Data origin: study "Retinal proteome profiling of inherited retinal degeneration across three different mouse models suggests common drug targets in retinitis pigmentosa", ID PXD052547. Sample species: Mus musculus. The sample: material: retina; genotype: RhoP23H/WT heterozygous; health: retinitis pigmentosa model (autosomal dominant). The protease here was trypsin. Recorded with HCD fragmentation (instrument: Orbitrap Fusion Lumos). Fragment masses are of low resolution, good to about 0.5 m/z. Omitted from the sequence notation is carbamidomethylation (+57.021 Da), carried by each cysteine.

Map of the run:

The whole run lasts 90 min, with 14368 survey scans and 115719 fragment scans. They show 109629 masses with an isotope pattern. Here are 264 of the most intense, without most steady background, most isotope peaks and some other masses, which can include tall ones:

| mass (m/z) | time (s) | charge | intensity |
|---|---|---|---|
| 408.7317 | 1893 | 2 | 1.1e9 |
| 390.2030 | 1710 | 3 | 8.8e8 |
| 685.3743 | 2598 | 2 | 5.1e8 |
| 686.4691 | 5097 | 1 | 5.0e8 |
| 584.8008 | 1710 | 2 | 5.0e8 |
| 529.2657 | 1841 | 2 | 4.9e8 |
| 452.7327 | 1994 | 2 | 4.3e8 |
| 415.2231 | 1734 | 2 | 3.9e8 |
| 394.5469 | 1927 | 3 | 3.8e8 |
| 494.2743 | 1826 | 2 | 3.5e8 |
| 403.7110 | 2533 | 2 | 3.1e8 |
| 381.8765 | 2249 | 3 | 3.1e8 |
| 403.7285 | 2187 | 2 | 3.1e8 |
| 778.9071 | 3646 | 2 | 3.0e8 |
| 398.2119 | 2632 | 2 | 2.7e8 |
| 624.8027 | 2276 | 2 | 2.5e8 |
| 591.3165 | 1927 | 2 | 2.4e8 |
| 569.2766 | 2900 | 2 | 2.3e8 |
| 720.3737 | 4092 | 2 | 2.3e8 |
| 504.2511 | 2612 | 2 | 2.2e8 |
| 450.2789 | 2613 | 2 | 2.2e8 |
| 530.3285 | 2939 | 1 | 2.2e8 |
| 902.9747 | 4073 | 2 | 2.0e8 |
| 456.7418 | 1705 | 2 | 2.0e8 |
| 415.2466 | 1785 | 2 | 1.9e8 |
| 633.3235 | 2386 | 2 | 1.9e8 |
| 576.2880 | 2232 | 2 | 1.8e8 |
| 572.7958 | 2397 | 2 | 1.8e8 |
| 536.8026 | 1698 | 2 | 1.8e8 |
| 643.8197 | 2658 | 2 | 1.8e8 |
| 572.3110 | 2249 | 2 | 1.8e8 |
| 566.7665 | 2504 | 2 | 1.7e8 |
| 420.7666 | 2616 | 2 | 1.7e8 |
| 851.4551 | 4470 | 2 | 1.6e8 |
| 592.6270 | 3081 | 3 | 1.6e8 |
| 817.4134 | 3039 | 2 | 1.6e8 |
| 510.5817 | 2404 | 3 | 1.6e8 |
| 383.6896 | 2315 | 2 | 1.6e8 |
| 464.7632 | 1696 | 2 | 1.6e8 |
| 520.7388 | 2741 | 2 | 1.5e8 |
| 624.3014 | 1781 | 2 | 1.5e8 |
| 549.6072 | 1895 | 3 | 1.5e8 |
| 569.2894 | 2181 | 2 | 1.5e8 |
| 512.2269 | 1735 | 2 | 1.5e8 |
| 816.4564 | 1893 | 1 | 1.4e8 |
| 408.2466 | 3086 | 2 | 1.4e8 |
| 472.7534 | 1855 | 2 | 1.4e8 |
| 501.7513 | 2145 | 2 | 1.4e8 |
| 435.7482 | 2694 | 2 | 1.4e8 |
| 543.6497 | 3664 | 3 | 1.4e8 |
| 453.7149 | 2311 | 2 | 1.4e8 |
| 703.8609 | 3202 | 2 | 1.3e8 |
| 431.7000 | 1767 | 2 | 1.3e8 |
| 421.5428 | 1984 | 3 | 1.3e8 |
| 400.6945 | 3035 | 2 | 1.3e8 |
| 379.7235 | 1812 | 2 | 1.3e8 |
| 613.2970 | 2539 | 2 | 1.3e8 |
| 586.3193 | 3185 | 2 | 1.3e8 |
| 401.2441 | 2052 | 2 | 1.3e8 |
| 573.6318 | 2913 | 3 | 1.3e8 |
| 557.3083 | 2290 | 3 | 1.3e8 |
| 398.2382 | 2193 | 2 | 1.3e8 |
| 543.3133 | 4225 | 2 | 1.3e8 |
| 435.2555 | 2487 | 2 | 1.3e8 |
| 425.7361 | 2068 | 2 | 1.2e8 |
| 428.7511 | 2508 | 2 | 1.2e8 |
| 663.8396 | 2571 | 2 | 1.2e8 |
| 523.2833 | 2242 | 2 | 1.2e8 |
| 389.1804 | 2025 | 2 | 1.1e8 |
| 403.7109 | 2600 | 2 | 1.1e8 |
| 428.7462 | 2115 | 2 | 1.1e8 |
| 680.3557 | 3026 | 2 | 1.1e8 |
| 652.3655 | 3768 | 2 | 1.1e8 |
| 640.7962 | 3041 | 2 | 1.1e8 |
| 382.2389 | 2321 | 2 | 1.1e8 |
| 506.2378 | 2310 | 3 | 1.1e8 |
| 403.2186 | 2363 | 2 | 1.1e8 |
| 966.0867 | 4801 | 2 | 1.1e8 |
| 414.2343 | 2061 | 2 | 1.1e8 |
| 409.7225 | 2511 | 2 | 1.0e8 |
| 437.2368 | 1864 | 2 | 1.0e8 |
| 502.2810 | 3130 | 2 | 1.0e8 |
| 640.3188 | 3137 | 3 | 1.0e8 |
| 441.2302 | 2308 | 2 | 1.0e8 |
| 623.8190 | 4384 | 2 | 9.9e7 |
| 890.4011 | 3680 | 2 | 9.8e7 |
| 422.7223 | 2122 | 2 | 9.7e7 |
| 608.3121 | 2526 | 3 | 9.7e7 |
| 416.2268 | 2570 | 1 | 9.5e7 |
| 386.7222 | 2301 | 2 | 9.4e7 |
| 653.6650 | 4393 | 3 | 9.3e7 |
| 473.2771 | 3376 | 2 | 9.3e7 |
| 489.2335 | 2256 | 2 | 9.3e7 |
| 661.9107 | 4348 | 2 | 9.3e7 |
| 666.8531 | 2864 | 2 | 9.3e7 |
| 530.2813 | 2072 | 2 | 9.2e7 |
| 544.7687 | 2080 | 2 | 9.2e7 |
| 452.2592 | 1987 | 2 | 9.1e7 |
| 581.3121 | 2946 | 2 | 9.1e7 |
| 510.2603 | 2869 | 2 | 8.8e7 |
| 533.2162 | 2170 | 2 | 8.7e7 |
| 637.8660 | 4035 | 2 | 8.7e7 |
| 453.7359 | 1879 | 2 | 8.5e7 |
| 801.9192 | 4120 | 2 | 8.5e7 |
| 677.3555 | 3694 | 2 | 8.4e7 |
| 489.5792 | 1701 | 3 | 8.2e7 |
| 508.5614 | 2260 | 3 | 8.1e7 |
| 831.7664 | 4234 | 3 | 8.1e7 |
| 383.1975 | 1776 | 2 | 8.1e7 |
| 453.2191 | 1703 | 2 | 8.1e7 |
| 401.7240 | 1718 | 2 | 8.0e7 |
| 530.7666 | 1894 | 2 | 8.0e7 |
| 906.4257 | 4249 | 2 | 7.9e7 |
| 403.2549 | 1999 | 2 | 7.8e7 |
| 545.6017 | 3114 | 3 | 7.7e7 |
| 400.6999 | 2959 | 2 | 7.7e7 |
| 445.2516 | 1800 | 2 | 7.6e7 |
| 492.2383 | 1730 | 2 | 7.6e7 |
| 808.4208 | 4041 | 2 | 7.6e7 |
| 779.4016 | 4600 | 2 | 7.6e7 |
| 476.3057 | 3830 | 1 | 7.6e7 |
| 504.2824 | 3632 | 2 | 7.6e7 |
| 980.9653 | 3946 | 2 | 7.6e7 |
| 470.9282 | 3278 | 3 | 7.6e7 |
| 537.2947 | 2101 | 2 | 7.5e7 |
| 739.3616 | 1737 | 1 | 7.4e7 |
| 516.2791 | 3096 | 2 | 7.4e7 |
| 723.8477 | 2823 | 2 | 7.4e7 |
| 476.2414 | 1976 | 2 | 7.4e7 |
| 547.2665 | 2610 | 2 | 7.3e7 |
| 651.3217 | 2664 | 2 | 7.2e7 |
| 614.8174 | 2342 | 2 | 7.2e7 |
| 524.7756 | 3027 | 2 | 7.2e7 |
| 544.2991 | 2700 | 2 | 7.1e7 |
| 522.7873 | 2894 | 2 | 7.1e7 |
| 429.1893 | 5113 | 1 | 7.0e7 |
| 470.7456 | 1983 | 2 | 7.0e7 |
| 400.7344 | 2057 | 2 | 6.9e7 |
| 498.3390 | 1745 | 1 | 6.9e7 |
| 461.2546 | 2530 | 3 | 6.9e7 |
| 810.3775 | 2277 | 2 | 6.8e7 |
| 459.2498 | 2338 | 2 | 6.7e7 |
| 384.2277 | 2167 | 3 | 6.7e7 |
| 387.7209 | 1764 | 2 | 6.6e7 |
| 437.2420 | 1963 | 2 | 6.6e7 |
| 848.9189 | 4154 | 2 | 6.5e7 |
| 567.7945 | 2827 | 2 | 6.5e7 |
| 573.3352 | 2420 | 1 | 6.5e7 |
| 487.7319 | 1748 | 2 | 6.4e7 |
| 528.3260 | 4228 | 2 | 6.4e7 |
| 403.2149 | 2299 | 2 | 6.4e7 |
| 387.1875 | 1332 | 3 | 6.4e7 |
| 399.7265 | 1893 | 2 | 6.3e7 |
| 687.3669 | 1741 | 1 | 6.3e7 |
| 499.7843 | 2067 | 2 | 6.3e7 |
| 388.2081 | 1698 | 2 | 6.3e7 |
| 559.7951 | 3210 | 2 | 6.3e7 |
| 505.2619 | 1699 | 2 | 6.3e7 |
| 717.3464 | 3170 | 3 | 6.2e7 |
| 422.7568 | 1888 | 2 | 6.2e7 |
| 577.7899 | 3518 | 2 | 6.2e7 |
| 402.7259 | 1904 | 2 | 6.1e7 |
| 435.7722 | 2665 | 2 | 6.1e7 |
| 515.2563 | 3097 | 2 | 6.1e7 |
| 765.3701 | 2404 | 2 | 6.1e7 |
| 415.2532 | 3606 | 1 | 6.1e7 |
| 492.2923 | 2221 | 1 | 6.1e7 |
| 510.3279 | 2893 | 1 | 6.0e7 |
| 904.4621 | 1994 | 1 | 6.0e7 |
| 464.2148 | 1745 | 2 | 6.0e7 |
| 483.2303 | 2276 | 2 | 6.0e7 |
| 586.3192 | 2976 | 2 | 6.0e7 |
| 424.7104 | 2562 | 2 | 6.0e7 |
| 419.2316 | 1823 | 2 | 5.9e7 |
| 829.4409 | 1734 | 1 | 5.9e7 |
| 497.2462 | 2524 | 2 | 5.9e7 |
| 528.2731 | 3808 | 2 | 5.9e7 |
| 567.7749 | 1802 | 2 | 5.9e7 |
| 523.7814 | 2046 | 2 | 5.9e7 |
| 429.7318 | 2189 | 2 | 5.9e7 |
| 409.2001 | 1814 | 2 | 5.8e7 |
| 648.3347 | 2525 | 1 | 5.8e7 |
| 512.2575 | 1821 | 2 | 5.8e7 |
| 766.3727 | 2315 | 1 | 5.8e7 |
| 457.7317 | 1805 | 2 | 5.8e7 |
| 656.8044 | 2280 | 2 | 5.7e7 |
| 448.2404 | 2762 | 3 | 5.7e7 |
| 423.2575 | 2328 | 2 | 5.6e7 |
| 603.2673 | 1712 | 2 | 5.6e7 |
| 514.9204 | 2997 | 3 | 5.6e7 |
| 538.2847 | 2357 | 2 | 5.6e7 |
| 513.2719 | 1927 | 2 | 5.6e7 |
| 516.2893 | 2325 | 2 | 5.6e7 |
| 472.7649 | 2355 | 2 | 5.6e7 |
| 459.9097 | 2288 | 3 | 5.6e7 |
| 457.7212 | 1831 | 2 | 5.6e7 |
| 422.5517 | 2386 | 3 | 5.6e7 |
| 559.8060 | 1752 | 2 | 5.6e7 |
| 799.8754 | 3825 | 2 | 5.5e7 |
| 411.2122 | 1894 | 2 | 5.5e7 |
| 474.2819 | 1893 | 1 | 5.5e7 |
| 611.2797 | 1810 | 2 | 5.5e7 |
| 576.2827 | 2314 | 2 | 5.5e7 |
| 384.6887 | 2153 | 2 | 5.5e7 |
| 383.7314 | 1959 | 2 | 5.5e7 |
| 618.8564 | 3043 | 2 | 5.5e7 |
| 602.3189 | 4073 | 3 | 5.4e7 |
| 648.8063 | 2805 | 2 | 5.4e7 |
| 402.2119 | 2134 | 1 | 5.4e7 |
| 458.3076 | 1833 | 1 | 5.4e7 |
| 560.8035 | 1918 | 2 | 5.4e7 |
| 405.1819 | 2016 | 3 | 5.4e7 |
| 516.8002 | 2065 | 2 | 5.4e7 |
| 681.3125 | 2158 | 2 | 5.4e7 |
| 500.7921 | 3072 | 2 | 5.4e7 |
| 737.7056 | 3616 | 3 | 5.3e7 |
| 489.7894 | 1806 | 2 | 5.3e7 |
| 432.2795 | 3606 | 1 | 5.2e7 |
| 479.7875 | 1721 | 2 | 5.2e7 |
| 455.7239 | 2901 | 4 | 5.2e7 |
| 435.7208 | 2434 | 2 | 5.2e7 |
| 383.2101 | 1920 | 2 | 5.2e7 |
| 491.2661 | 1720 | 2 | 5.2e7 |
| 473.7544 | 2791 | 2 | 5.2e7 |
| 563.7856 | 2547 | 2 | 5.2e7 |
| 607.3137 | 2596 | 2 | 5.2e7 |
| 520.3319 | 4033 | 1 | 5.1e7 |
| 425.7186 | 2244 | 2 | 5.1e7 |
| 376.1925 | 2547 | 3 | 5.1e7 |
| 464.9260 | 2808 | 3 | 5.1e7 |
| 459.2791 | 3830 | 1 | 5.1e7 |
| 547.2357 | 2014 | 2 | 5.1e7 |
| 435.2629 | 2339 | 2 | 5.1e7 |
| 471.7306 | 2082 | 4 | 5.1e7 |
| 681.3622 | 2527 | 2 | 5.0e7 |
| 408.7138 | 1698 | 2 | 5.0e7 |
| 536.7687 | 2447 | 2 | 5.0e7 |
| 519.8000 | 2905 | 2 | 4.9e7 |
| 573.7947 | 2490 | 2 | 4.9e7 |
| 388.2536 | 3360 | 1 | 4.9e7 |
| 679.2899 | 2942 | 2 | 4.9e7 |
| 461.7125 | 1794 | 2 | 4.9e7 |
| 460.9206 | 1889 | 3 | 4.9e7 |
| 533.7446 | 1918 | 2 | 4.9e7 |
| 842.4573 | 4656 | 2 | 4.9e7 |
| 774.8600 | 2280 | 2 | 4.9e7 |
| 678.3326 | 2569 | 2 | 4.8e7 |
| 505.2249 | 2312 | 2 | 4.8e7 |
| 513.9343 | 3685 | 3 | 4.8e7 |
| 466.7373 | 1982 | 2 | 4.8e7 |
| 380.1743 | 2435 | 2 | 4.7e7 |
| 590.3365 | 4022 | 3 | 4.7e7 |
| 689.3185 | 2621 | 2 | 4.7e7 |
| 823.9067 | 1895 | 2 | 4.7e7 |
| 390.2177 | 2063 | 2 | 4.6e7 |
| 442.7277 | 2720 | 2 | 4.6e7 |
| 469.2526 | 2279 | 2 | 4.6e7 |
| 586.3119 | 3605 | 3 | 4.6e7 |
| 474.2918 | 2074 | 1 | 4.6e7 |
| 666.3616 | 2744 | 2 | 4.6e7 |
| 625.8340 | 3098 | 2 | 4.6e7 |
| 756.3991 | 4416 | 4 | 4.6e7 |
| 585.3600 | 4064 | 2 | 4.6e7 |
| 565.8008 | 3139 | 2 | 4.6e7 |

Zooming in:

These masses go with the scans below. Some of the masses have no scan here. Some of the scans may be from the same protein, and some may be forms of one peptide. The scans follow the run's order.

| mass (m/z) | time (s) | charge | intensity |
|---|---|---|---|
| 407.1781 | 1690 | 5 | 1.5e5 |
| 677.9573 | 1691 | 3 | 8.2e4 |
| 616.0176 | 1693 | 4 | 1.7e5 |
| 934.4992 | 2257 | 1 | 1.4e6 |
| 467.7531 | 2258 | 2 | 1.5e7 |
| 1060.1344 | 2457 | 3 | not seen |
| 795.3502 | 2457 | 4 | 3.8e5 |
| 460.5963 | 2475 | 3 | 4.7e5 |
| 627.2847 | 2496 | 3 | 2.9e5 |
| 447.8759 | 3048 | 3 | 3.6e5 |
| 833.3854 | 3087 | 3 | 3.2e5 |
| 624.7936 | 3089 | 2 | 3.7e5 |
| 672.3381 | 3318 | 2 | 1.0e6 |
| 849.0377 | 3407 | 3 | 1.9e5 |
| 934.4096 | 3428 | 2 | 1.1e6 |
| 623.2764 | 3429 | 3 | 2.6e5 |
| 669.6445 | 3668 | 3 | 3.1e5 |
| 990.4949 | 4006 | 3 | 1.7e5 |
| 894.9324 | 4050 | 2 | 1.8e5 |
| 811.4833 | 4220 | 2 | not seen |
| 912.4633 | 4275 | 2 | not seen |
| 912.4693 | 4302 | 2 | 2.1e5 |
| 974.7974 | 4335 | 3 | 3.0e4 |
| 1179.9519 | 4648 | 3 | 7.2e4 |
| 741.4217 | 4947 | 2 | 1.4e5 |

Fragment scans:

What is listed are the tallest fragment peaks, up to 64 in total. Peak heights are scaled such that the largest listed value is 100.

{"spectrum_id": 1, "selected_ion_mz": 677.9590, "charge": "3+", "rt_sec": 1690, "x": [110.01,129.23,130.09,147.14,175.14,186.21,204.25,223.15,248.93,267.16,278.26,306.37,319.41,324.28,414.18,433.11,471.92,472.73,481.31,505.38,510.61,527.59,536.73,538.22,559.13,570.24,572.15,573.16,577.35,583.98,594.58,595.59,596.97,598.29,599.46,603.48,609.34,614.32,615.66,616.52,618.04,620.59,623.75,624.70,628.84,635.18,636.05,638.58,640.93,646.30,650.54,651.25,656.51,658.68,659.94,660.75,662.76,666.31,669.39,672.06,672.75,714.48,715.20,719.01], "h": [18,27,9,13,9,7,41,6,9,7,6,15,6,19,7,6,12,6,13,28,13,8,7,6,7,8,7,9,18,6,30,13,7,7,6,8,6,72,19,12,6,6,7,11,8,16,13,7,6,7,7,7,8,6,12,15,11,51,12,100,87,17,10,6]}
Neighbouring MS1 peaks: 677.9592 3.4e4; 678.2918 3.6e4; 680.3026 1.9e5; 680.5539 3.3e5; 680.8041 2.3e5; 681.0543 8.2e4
Putative peptide: EGHHEEGGKEDLHEEDGK
Assignment confidence: 0.99
From: High mobility group nucleosome-binding domain-containing protein 5 (Hmgn5, Q9JL35)
Assigned peaks:
147.14: y1
204.25: y2
319.41: y3
577.35: y5
714.48: y6
471.92: y8 2+
628.84: y11 2+
324.28: b3
481.31: b9 2+
603.48: b11 2+
659.94: b12 2+
129.23: y1-H2O
186.21: y2-H2O
594.58: b11-H2O 2+
672.06: precursor-H2O 3+

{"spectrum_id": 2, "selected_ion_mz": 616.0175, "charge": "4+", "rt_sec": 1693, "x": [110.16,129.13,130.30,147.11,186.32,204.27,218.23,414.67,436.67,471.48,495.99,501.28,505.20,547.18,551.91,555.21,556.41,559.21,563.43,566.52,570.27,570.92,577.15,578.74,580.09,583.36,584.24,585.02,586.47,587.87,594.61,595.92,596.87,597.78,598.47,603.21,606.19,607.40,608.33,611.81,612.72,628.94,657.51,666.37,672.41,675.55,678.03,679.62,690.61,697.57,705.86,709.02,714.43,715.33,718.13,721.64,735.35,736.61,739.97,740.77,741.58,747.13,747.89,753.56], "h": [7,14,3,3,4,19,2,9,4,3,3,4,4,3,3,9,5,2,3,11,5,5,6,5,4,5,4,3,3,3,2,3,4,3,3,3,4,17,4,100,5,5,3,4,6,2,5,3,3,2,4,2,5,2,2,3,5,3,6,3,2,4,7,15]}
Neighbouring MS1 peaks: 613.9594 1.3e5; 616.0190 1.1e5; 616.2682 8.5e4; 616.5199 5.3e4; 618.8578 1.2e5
Putative peptide: EDGKEGHHEEGGKEDLHEEDGK
Assignment confidence: 0.99
From: High mobility group nucleosome-binding domain-containing protein 5 (Hmgn5, Q9JL35)
Assigned peaks:
204.27: y2
714.43: y6
414.67: y7 2+
129.13: y1-H2O
753.56: b7 or b20 3+
611.81: precursor-H2O 4+
110.16: imm. H
715.33: y6 isotope

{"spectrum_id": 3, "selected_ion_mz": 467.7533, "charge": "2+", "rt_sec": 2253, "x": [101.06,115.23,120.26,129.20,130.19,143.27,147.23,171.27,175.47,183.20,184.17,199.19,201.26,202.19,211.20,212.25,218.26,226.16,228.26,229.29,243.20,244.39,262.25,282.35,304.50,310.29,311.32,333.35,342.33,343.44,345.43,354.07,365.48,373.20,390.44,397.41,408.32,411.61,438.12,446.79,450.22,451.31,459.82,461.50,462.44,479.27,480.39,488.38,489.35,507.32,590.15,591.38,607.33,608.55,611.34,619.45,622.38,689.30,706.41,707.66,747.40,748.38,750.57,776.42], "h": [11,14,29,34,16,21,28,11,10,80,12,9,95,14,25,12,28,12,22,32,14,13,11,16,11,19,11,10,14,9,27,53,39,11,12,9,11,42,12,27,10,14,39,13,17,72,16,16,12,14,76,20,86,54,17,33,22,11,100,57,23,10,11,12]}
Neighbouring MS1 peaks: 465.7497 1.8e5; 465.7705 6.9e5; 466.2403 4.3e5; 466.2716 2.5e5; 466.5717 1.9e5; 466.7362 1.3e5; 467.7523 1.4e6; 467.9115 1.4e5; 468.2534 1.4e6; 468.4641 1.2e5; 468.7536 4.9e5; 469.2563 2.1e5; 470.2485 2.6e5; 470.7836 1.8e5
Putative peptide: EVVQNFAK
Assignment confidence: 0.99
From: Coactosin-like protein (Cotl1, Q9CQI6)
Assigned peaks:
147.23: y1
218.26: y2
365.48: y3
479.27: y4
607.33: y5
304.50: y5 2+
706.41: y6
354.07: y6 2+
229.29: b2
129.20: y1-H2O
211.20: b2-H2O
310.29: b3-H2O
201.26: a2
120.26: imm. F
480.39: y4 isotope

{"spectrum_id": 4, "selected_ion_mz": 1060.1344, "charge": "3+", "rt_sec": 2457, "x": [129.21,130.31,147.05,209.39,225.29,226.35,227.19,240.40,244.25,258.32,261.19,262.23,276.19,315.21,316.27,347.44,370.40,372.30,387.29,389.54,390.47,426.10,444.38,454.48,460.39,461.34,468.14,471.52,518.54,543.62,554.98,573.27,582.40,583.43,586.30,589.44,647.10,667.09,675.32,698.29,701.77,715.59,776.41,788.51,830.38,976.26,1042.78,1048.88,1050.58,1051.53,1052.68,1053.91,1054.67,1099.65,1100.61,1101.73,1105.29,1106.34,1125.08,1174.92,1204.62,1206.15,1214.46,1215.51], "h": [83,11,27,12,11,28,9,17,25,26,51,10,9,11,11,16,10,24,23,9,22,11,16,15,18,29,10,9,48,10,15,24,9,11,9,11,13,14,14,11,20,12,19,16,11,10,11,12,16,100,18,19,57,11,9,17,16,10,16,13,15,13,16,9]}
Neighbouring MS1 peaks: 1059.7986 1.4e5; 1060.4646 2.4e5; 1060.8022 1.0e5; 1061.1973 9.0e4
Putative peptide: KEEGEQEVAVDEGSDENKVEAEEEGAENK at M+1
Assignment confidence: 0.85
From: High mobility group nucleosome-binding domain-containing protein 5 (Hmgn5, Q9JL35)
Assigned peaks:
147.05: y1
261.19: y2
390.47: y3
461.34: y4
518.54: y5
776.41: y7
1204.62: y11
667.09: y12 2+
788.51: y14 2+
1125.08: y21 2+
1174.92: y22 2+
258.32: b2
387.29: b3
573.27: b5
830.38: b7
1099.65: b10
1214.46: b11
1101.73: b20 2+
129.21: y1-H2O
244.25: y2-NH3
372.30: y3-H2O
1053.91: precursor-H2O 3+
1100.61: b10 isotope
1215.51: b11 isotope

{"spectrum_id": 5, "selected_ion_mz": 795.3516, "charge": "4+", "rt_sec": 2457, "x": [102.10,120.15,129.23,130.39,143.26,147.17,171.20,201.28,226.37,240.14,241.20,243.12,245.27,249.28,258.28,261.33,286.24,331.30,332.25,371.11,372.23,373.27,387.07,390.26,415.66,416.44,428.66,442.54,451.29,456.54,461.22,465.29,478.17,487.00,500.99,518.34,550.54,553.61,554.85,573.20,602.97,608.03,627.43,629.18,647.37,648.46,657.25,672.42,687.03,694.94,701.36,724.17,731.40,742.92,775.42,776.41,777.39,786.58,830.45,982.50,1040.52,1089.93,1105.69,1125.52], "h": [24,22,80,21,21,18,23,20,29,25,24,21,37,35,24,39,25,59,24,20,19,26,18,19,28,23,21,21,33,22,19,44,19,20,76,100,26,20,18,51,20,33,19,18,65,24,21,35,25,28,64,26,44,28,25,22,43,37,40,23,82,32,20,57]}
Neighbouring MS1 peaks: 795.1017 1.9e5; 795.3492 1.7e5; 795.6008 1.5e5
Putative peptide: KEEGEQEVAVDEGSDEN(deam)KVEAEEEGAENK
Assignment confidence: 0.60
Alternative assignments: KEEGEQEVAVDEGSDENKVEAEEEGAENK at M+1 0.25
Deamidation and a 13C precursor both add about 1 Da.
From: High mobility group nucleosome-binding domain-containing protein 5 (Hmgn5, Q9JL35)
Assigned peaks (first sequence):
147.17: y1
261.33: y2
390.26: y3
461.22: y4
518.34: y5
647.37: y6
776.41: y7
602.97: y11 2+
1040.52: y19 2+
1089.93: y20 2+
1125.52: y21 2+
258.28: b2
573.20: b5
701.36: b6
830.45: b7
415.66: b7 2+
465.29: b8 2+
500.99: b9 2+
550.54: b10 2+
608.03: b11 2+
672.42: b12 2+
129.23: y1-H2O
373.27: y3-NH3
240.14: b2-H2O
982.50: b9-H2O
648.46: y6 isotope

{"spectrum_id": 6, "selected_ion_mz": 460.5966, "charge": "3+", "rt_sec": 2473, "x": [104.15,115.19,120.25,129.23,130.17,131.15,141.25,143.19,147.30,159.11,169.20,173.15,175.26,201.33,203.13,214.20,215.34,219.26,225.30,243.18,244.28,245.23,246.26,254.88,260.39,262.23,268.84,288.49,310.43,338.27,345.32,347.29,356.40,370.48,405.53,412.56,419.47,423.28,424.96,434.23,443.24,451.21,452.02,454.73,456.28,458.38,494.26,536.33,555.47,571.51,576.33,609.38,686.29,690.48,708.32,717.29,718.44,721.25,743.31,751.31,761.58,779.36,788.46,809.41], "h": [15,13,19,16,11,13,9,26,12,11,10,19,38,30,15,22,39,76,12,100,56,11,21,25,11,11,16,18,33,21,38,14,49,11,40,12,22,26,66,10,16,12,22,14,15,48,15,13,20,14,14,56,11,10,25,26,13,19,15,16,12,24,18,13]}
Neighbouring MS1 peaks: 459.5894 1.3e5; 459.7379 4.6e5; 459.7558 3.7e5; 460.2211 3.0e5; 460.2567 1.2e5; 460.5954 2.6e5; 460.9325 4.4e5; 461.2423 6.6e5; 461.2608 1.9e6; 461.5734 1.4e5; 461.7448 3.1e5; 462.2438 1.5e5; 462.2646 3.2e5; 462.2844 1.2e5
Putative peptide: RHEITGDILVAR
Assignment confidence: 0.99
From: MAGUK p55 subfamily member 4 (Mpp4, Q6P7F1)
Assigned peaks:
175.26: y1
246.26: y2
345.32: y3
458.38: y4
571.51: y5
423.28: b3
536.33: b4
268.84: b4 2+
809.41: b7
405.53: b7 2+
129.23: a1
609.38: a5
454.73: precursor-H2O 3+

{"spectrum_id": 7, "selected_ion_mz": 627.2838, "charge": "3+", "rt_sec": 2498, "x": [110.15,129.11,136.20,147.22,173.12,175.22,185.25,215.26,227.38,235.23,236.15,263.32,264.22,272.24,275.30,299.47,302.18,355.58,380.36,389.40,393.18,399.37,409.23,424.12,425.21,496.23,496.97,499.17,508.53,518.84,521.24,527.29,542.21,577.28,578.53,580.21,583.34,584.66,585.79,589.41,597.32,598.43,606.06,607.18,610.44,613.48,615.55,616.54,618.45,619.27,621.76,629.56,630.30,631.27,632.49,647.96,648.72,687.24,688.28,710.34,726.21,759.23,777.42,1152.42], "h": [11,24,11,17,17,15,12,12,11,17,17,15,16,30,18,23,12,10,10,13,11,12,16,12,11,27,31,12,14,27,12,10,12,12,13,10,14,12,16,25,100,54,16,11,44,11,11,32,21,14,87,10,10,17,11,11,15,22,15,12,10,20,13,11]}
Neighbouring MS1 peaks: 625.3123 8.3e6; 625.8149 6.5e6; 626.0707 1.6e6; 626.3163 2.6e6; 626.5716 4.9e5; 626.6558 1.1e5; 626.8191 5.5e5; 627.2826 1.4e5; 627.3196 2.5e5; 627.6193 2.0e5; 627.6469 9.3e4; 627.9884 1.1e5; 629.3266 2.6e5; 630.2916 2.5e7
Putative peptide: DGEADHTLEDSITSHPR
Assignment confidence: 0.99
From: Type II inositol 3,4-bisphosphate 4-phosphatase (Inpp4b, Q6P1Y8)
Assigned peaks:
175.22: y1
272.24: y2
409.23: y3
496.23: y4
597.32: y5
710.34: y6
399.37: y7 2+
521.24: y9 2+
173.12: b2
302.18: b3
726.21: b7
542.21: b10 2+
585.79: b11 2+
1152.42: b11-H2O
110.15: imm. H

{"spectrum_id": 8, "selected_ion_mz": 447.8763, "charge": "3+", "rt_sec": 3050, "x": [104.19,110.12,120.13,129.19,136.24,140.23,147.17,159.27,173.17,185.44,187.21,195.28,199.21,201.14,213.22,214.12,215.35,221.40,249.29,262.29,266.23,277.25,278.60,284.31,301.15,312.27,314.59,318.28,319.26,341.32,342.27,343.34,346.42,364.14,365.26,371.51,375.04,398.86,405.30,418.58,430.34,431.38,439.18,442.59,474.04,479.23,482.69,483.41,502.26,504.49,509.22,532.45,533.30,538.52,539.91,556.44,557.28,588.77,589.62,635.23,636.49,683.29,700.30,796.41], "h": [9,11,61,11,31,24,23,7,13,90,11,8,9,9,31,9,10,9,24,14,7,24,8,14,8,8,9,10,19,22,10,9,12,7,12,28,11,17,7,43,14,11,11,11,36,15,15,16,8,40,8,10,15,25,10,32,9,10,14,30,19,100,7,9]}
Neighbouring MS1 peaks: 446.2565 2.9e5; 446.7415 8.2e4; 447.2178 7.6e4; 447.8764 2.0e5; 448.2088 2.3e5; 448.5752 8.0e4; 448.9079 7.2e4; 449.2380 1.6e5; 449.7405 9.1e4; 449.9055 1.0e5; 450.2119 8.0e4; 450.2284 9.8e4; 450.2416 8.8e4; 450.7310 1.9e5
Putative peptide: ETFESLMYGHK
Assignment confidence: 0.99
From: MAGUK p55 subfamily member 4 (Mpp4, Q6P7F1)
Assigned peaks:
147.17: y1
284.31: y2
341.32: y3
504.49: y4
635.23: y5
318.28: y5 2+
375.04: y6 2+
418.58: y7 2+
482.69: y8 2+
556.44: y9 2+
371.51: y9 3+
405.30: y10 3+
129.19: y1-H2O
266.23: y2-H2O
104.19: imm. M
110.12: imm. H
120.13: imm. F
136.24: imm. Y

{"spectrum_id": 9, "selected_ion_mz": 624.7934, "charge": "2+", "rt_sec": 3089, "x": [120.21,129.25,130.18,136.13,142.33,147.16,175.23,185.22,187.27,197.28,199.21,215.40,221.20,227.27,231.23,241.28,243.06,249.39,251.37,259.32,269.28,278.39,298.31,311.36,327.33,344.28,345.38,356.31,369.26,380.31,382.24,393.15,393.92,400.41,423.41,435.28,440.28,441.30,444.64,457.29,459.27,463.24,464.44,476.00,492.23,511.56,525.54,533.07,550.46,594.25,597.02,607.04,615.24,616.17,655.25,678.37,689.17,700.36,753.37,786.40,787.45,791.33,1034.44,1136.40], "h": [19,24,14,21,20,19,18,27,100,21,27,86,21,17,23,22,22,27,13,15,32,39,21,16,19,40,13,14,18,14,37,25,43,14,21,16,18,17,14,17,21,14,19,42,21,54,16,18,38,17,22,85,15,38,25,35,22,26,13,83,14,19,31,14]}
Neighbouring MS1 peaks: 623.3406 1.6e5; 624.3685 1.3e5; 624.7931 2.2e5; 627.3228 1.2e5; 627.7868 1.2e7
Putative peptide: ITTDYYVDMK
Assignment confidence: 0.99
From: MAGUK p55 subfamily member 4 (Mpp4, Q6P7F1)
Assigned peaks:
147.16: y1
278.39: y2
393.15: y3
492.23: y4
655.25: y5
1034.44: y8
215.40: b2
594.25: b5
298.31: b3-H2O
187.27: a2
616.17: precursor-H2O 2+
136.13: imm. Y

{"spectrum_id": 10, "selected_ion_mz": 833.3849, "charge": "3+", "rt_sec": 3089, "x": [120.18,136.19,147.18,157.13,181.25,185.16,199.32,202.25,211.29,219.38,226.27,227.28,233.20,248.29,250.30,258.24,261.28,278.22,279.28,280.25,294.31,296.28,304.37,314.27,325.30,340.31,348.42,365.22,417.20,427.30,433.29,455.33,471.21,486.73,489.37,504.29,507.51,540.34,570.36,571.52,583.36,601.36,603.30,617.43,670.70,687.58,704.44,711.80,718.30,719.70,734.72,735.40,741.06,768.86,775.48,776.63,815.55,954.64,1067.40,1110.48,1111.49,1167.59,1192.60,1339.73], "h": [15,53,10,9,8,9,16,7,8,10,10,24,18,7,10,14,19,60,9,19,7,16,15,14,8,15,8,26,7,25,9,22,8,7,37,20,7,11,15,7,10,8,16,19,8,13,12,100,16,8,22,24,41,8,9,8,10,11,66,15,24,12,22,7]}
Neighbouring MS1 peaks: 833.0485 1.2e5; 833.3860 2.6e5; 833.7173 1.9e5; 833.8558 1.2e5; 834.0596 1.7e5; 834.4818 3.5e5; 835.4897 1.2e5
Putative peptide: YNSPELDEEGYSIRPEEPGSTK at M+1
Assignment confidence: 0.90
From: SH3-containing GRB2-like protein 3-interacting protein 1 (Sgip1, Q8VD37)
Assigned peaks:
147.18: y1
248.29: y2
489.37: y5
775.48: y14 2+
1067.40: y19 2+
711.80: y19 3+
1110.48: y20 2+
741.06: y20 3+
278.22: b2
365.22: b3
704.44: b6
250.30: a2
136.19: imm. Y

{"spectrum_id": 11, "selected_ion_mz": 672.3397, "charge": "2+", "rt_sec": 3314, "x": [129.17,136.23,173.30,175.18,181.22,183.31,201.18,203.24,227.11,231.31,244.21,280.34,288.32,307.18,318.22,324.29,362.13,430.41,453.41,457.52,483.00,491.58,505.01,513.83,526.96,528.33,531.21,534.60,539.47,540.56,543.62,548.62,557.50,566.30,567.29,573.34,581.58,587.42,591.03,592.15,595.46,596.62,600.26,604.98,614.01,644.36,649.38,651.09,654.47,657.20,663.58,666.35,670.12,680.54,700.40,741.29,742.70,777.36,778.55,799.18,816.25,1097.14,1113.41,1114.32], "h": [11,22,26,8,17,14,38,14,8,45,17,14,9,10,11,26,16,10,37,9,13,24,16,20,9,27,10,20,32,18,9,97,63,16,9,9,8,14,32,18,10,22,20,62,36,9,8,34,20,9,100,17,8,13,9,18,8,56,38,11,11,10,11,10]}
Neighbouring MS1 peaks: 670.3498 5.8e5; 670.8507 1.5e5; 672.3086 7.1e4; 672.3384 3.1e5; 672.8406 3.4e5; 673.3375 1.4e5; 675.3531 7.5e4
Putative peptide: QDGEKEEPLSIV
Assignment confidence: 0.99
From: High mobility group nucleosome-binding domain-containing protein 5 (Hmgn5, Q9JL35)
Assigned peaks:
231.31: y2
318.22: y3
528.33: y5
657.20: y6
244.21: b2
816.25: b7
1113.41: b10
557.50: b10 2+
614.01: b11 2+
227.11: b2-NH3
663.58: precursor-H2O 2+
1114.32: b10 isotope

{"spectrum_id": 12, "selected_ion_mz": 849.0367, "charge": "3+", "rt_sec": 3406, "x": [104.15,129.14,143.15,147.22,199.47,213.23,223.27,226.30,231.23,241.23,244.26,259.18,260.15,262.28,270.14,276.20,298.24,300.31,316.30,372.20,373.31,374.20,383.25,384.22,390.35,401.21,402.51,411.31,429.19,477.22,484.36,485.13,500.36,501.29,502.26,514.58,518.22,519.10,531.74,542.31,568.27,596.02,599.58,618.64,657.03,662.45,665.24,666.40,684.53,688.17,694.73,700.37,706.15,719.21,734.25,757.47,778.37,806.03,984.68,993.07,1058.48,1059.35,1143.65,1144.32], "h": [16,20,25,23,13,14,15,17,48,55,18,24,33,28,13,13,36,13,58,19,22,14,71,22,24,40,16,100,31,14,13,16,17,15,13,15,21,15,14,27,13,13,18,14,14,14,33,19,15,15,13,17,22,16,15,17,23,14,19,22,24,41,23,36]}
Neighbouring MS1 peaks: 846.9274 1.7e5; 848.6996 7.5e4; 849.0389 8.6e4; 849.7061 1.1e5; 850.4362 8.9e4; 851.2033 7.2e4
Putative peptide: EEGLMQSCNQMHASYLFQQDK at M+1
Assignment confidence: 0.85
From: Glutamate decarboxylase 2 (Gad2, P48320)
Assigned peaks:
147.22: y1
262.28: y2
390.35: y3
518.22: y4
665.24: y5
778.37: y6
684.53: y11 2+
993.07: y16 2+
1058.48: y17 2+
1143.65: y19 2+
259.18: b2
316.30: b3
429.19: b4
129.14: y1-H2O
244.26: y2-H2O
372.20: y3-H2O
373.31: y3-NH3
500.36: y4-H2O
241.23: b2-H2O
298.24: b3-H2O
411.31: b4-H2O
542.31: b5-H2O
231.23: a2
104.15: imm. M

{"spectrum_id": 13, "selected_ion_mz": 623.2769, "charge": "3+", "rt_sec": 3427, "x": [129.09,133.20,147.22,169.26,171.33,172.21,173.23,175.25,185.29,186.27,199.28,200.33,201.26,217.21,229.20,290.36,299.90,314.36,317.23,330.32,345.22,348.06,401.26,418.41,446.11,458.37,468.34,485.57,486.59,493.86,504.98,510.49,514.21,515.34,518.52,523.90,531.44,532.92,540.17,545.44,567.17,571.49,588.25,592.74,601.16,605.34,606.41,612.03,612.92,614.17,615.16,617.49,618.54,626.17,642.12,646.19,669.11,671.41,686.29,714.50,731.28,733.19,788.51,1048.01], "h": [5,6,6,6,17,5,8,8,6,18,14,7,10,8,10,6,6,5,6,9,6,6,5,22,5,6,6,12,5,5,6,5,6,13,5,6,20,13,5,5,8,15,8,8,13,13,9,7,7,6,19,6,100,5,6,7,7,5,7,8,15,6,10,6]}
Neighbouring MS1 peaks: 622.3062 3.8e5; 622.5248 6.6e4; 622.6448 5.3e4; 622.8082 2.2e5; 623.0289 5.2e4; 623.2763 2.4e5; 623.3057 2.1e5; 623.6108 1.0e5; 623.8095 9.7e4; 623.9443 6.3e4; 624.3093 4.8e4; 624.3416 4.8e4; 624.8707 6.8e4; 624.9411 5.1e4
Putative peptide: GQMSEITDDCLSLQDR
Assignment confidence: 0.99
From: Gamma-crystallin B (Crygb, P04344)
Assigned peaks:
175.25: y1
290.36: y2
418.41: y3
531.44: y4
618.54: y5
731.28: y6
612.03: y10 2+
733.19: y12 2+
186.27: b2
317.23: b3
714.50: y6-NH3
169.26: b2-NH3
515.34: b5-H2O

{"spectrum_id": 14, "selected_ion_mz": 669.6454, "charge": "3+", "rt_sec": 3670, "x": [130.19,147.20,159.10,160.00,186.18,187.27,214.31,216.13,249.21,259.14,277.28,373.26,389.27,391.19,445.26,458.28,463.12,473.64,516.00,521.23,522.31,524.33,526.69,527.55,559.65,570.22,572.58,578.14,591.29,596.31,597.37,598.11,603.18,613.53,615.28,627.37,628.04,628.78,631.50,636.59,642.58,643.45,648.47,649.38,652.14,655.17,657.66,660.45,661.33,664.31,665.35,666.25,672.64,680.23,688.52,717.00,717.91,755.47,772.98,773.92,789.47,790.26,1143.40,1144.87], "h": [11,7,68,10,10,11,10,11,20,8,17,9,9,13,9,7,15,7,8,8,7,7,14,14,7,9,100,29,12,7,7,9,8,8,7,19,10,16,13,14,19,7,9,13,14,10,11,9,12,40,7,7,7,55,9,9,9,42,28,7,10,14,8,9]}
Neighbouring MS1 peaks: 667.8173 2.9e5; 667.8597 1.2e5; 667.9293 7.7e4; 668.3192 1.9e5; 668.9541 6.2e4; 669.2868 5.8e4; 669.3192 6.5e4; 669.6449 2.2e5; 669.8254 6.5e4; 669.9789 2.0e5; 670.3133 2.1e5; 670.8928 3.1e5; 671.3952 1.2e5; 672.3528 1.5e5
Putative peptide: EFWWSQPYQPHTCLK
Assignment confidence: 0.99
From: MAGUK p55 subfamily member 4 (Mpp4, Q6P7F1)
Assigned peaks:
147.20: y1
521.23: y4
755.47: y6
572.58: y9 2+
636.59: y10 2+
680.23: y11 2+
772.98: y12 2+
277.28: b2
463.12: b3
649.38: b4
130.19: y1-NH3
259.14: b2-H2O
445.26: b3-H2O
249.21: a2
159.10: imm. W

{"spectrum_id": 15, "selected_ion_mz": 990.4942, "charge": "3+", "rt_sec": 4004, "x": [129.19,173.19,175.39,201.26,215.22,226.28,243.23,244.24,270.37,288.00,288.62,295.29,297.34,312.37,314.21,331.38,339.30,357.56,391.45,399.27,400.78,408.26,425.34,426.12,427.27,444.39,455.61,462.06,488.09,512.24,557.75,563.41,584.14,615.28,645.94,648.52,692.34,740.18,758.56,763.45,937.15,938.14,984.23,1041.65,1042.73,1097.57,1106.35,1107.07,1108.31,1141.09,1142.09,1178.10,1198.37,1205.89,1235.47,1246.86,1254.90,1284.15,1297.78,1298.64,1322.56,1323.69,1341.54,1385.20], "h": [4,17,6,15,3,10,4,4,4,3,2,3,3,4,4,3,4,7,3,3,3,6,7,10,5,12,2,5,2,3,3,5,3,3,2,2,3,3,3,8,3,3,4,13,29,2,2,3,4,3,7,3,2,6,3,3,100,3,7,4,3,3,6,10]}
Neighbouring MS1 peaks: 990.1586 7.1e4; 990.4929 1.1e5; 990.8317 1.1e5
Putative peptide: SLSSSPQAQ(deam)PPRPAELSDEEVAELFQR
Assignment confidence: 0.50
Alternative assignments: SLSSSPQAQPPRPAELSDEEVAELFQR at M+1 0.20
Deamidation and a 13C precursor both add about 1 Da.
From: GRIP1-associated protein 1 (Gripap1, Q8VD04), if the peptide is right
Assigned peaks (first sequence):
563.41: y4
692.34: y5
763.45: y6
1322.56: y11
1142.09: y20 2+
1254.90: y22 2+
1385.20: y25 2+
201.26: b2
758.56: b8
173.19: a2
444.39: b5-H2O or b9 2+

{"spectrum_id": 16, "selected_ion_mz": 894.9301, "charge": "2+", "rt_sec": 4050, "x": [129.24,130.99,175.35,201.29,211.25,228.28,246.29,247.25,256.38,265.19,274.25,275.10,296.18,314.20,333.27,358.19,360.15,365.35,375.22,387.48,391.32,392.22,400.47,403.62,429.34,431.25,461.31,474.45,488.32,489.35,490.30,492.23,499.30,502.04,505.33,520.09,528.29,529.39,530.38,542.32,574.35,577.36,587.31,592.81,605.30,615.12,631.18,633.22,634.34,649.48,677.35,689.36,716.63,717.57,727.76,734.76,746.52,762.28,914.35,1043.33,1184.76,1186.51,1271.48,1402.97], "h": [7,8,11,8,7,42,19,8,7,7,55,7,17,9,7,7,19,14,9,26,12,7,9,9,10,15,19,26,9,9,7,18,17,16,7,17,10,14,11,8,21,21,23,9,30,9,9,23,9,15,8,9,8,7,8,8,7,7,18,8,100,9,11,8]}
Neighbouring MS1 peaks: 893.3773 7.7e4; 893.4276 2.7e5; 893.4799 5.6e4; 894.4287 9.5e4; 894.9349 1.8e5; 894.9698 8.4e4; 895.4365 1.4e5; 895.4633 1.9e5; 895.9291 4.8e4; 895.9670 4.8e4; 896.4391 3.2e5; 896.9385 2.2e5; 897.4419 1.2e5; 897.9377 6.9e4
Putative peptide: ICIMDLEPQDIQSAR
Assignment confidence: 0.99
From: MAGUK p55 subfamily member 4 (Mpp4, Q6P7F1)
Assigned peaks:
175.35: y1
246.29: y2
333.27: y3
461.31: y4
574.35: y5
689.36: y6
914.35: y8
1043.33: y9
1271.48: y11
1402.97: y12
274.25: b2
387.48: b3
633.22: b5
746.52: b6
228.28: y2-H2O
256.38: b2-H2O
605.30: a5
634.34: b5 isotope

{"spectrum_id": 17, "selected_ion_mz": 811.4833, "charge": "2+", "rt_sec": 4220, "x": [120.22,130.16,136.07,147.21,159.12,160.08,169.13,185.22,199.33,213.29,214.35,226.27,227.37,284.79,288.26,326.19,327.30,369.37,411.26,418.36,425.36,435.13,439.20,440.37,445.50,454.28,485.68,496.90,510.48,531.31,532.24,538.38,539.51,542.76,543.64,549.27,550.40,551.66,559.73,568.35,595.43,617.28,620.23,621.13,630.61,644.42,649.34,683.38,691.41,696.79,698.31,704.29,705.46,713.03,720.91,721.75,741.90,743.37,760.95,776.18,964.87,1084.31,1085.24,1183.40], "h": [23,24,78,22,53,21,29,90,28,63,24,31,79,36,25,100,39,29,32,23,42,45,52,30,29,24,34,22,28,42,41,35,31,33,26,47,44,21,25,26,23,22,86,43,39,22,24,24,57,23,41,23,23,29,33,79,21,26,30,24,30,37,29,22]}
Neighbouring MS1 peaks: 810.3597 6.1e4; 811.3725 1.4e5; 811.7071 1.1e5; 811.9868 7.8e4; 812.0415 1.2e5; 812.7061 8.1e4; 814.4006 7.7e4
Putative peptide: LIVLVGPSGVGVNELR
Assignment confidence: 0.99
From: MAGUK p55 subfamily member 4 (Mpp4, Q6P7F1)
Assigned peaks:
288.26: y2
531.31: y4
1084.31: y11
542.76: y11 2+
1183.40: y12
698.31: y14 2+
227.37: b2
326.19: b3
439.20: b4
538.38: b5
595.43: b6
199.33: a2
510.48: a5
1085.24: y11 isotope

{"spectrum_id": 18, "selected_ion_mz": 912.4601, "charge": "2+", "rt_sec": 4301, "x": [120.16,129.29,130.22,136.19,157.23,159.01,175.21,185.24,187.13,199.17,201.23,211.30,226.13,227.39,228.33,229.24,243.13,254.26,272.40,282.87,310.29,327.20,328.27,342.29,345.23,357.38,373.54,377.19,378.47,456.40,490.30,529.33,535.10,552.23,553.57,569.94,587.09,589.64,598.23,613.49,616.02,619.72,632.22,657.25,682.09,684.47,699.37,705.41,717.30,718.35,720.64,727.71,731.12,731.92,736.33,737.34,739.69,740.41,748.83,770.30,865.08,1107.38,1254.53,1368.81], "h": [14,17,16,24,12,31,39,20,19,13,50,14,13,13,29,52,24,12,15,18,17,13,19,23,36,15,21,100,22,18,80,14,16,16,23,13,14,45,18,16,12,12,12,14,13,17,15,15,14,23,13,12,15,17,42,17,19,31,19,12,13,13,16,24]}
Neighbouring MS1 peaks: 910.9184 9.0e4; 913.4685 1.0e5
Putative peptide: EVVQNFAK(carb)EFVISDR
Assignment confidence: 0.90
From: Coactosin-like protein (Cotl1, Q9CQI6)
Assigned peaks:
175.21: y1
377.19: y3
490.30: y4
736.33: y6
1368.81: y11
229.24: b2
328.27: b3
456.40: b4
717.30: b6
157.23: y1-H2O
310.29: b3-H2O
699.37: b6-H2O
201.23: a2
120.16: imm. F
737.34: y6 isotope

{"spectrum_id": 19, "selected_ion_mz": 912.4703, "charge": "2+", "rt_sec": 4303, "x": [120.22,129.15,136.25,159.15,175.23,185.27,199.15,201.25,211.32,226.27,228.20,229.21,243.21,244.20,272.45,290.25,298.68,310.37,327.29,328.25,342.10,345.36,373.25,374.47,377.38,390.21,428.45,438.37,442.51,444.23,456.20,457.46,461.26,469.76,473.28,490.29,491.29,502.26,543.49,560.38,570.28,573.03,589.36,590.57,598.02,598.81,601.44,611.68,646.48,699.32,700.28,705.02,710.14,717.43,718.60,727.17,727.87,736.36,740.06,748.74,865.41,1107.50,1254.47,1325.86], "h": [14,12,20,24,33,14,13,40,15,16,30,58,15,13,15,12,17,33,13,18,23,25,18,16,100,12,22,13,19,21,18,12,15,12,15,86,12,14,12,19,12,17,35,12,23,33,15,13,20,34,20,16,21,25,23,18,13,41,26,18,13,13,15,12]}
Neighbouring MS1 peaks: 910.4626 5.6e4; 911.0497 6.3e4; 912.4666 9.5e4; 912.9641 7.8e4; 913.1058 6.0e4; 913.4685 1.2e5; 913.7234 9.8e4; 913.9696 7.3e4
Same precursor as scan 18 and at about the same time. The peaks in common include scan 18's b2, b3, b4, b6, y1, y3, y4 and y6.
Putative peptide: EVVQNFAK(carb)EFVISDR
Assignment confidence: 0.90
From: Coactosin-like protein (Cotl1, Q9CQI6)
Assigned peaks:
175.23: y1
290.25: y2
377.38: y3
490.29: y4
589.36: y5
736.36: y6
865.41: y7
1107.50: y9
229.21: b2
328.25: b3
456.20: b4
570.28: b5
717.43: b6
473.28: y4-NH3
310.37: b3-H2O
438.37: b4-H2O
699.32: b6-H2O
201.25: a2
120.22: imm. F
491.29: y4 isotope

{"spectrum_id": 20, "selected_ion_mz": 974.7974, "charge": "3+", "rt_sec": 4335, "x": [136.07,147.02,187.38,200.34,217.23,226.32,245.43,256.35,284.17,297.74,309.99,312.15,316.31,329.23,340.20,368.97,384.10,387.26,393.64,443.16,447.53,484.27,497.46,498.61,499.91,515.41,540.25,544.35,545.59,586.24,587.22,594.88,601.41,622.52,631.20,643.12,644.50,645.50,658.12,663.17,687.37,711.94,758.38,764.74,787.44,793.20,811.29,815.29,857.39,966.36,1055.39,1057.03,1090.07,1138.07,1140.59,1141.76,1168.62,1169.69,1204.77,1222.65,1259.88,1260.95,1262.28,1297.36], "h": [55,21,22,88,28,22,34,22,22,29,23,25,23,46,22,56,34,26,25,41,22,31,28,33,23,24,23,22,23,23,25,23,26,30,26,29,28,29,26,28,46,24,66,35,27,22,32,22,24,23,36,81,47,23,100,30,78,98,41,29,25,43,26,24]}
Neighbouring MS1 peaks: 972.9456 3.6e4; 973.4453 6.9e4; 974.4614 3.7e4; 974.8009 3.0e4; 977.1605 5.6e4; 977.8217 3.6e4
Putative peptide: AQEADAGPAPWASGPNAACELVLTTMHR at M+1
Assignment confidence: 0.70
Alternative assignments: AQEADAGPAPWASGPN(deam)AACELVLTTMHR 0.15
Deamidation and a 13C precursor both add about 1 Da.
From: Rab11 family-interacting protein 5 (Rab11fip5, Q8R361)
Assigned peaks (first sequence):
312.15: y2
443.16: y3
544.35: y4
645.50: y5
758.38: y6
857.39: y7
1168.62: y22 2+
1297.36: y25 2+
329.23: b3
586.24: b6
643.12: b7
811.29: b9
787.44: b17-H2O 2+

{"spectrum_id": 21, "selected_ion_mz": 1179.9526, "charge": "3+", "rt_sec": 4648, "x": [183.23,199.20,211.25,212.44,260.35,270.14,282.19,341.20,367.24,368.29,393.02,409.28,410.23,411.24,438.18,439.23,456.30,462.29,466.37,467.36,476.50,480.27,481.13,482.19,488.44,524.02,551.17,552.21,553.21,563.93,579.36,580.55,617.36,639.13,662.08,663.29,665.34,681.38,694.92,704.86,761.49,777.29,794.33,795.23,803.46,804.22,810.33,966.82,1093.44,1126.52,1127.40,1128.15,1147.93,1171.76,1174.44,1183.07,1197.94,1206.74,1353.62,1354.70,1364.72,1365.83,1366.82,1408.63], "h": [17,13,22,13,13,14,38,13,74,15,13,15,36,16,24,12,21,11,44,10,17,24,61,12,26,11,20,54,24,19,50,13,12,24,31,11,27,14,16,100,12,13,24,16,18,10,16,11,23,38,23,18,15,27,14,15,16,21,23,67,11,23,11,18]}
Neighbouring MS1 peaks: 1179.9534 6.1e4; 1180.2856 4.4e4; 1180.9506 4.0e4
Putative peptide: EAVRPSAVGEGQGDPPGDVLPTPLAPMPLAEVELK at M+1
Assignment confidence: 0.80
Alternative assignments: EAVRPSAVGEGQ(deam)GDPPGDVLPTPLAPMPLAEVELK 0.05
Deamidation and a 13C precursor both add about 1 Da.
From: GRIP1-associated protein 1 (Gripap1, Q8VD04)
Assigned peaks (first sequence):
260.35: y2
488.44: y4
617.36: y5
1126.52: y10
563.93: y10 2+
704.86: y13 2+
456.30: b4
810.33: b8
1353.62: b14
282.19: b3-H2O
438.18: b4-H2O
966.82: b20 2+ or y18 2+
1127.40: y10 isotope

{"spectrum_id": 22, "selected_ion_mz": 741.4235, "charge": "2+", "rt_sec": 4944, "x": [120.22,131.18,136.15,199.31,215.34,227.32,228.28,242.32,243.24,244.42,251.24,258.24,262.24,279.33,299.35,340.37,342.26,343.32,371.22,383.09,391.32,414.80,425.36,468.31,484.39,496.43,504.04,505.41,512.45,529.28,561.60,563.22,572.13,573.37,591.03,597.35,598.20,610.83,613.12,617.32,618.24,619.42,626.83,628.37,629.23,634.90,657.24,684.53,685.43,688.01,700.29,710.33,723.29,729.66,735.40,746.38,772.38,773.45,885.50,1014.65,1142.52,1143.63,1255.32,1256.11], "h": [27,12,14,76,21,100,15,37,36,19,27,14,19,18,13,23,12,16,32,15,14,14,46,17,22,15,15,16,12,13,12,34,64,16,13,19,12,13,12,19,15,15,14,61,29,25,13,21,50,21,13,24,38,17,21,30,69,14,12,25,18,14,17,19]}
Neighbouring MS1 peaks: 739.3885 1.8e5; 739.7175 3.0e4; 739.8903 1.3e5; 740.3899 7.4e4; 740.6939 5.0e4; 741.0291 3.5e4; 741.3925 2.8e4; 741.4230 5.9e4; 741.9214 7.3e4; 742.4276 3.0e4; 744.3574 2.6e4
Putative peptide: LLLQELSLFYSR
Assignment confidence: 0.99
From: MAGUK p55 subfamily member 4 (Mpp4, Q6P7F1)
Assigned peaks:
262.24: y2
425.36: y3
685.43: y5
772.38: y6
885.50: y7
1014.65: y8
1142.52: y9
628.37: y10 2+
227.32: b2
340.37: b3
468.31: b4
597.35: b5
710.33: b6
199.31: a2
572.13: y9 2+ or y4
120.22: imm. F
136.15: imm. Y
773.45: y6 isotope
1143.63: y9 isotope

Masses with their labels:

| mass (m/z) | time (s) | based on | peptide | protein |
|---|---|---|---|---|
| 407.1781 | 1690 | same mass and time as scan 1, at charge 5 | EGHHEEGGKEDLHEEDGK | Hmgn5 |
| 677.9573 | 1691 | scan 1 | EGHHEEGGKEDLHEEDGK | Hmgn5 |
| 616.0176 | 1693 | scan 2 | EDGKEGHHEEGGKEDLHEEDGK | Hmgn5 |
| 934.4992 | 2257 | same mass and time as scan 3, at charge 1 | EVVQNFAK | Cotl1 |
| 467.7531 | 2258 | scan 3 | EVVQNFAK | Cotl1 |
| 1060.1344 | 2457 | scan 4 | KEEGEQEVAVDEGSDENKVEAEEEGAENK at M+1 | Hmgn5 |
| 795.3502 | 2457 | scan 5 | KEEGEQEVAVDEGSDEN(deam)KVEAEEEGAENK (uncertain) | Hmgn5 |
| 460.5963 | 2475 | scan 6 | RHEITGDILVAR | Mpp4 |
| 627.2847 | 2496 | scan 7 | DGEADHTLEDSITSHPR | Inpp4b |
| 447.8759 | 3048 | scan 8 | ETFESLMYGHK | Mpp4 |
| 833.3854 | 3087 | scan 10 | YNSPELDEEGYSIRPEEPGSTK at M+1 | Sgip1 |
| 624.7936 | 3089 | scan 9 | ITTDYYVDMK | Mpp4 |
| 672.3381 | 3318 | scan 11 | QDGEKEEPLSIV | Hmgn5 |
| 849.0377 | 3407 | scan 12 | EEGLMQSCNQMHASYLFQQDK at M+1 | Gad2 |
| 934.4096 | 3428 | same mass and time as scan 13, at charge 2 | GQMSEITDDCLSLQDR | Crygb |
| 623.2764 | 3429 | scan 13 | GQMSEITDDCLSLQDR | Crygb |
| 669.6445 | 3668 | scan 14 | EFWWSQPYQPHTCLK | Mpp4 |
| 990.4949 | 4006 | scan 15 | SLSSSPQAQ(deam)PPRPAELSDEEVAELFQR (uncertain) | Gripap1, if the peptide is right |
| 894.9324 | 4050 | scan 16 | ICIMDLEPQDIQSAR | Mpp4 |
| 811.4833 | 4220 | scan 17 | LIVLVGPSGVGVNELR | Mpp4 |
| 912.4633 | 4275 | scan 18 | EVVQNFAK(carb)EFVISDR | Cotl1 |
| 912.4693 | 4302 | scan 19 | EVVQNFAK(carb)EFVISDR | Cotl1 |
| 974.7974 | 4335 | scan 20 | AQEADAGPAPWASGPNAACELVLTTMHR at M+1 (uncertain) | Rab11fip5 |
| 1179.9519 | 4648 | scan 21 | EAVRPSAVGEGQGDPPGDVLPTPLAPMPLAEVELK at M+1 (uncertain) | Gripap1 |
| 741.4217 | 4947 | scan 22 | LLLQELSLFYSR | Mpp4 |

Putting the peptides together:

- Scans 1, 2, 4, 5 and 11: 4 peptides of High mobility group nucleosome-binding domain-containing protein 5 (Hmgn5, Q9JL35). These scans cover residues 332-353, 363-391 and 395-406 of its 406 residues.
- Scans 3, 18 and 19: 2 peptides of Coactosin-like protein (Cotl1, Q9CQI6). These scans cover residues 103-117 of its 142 residues.
- Scans 6, 8, 9, 14, 16, 17 and 22: 7 peptides of MAGUK p55 subfamily member 4 (Mpp4, Q6P7F1). These scans cover residues 33-44, 169-180, 313-327, 428-443, 481-491, 519-533 and 561-570 of its 635 residues.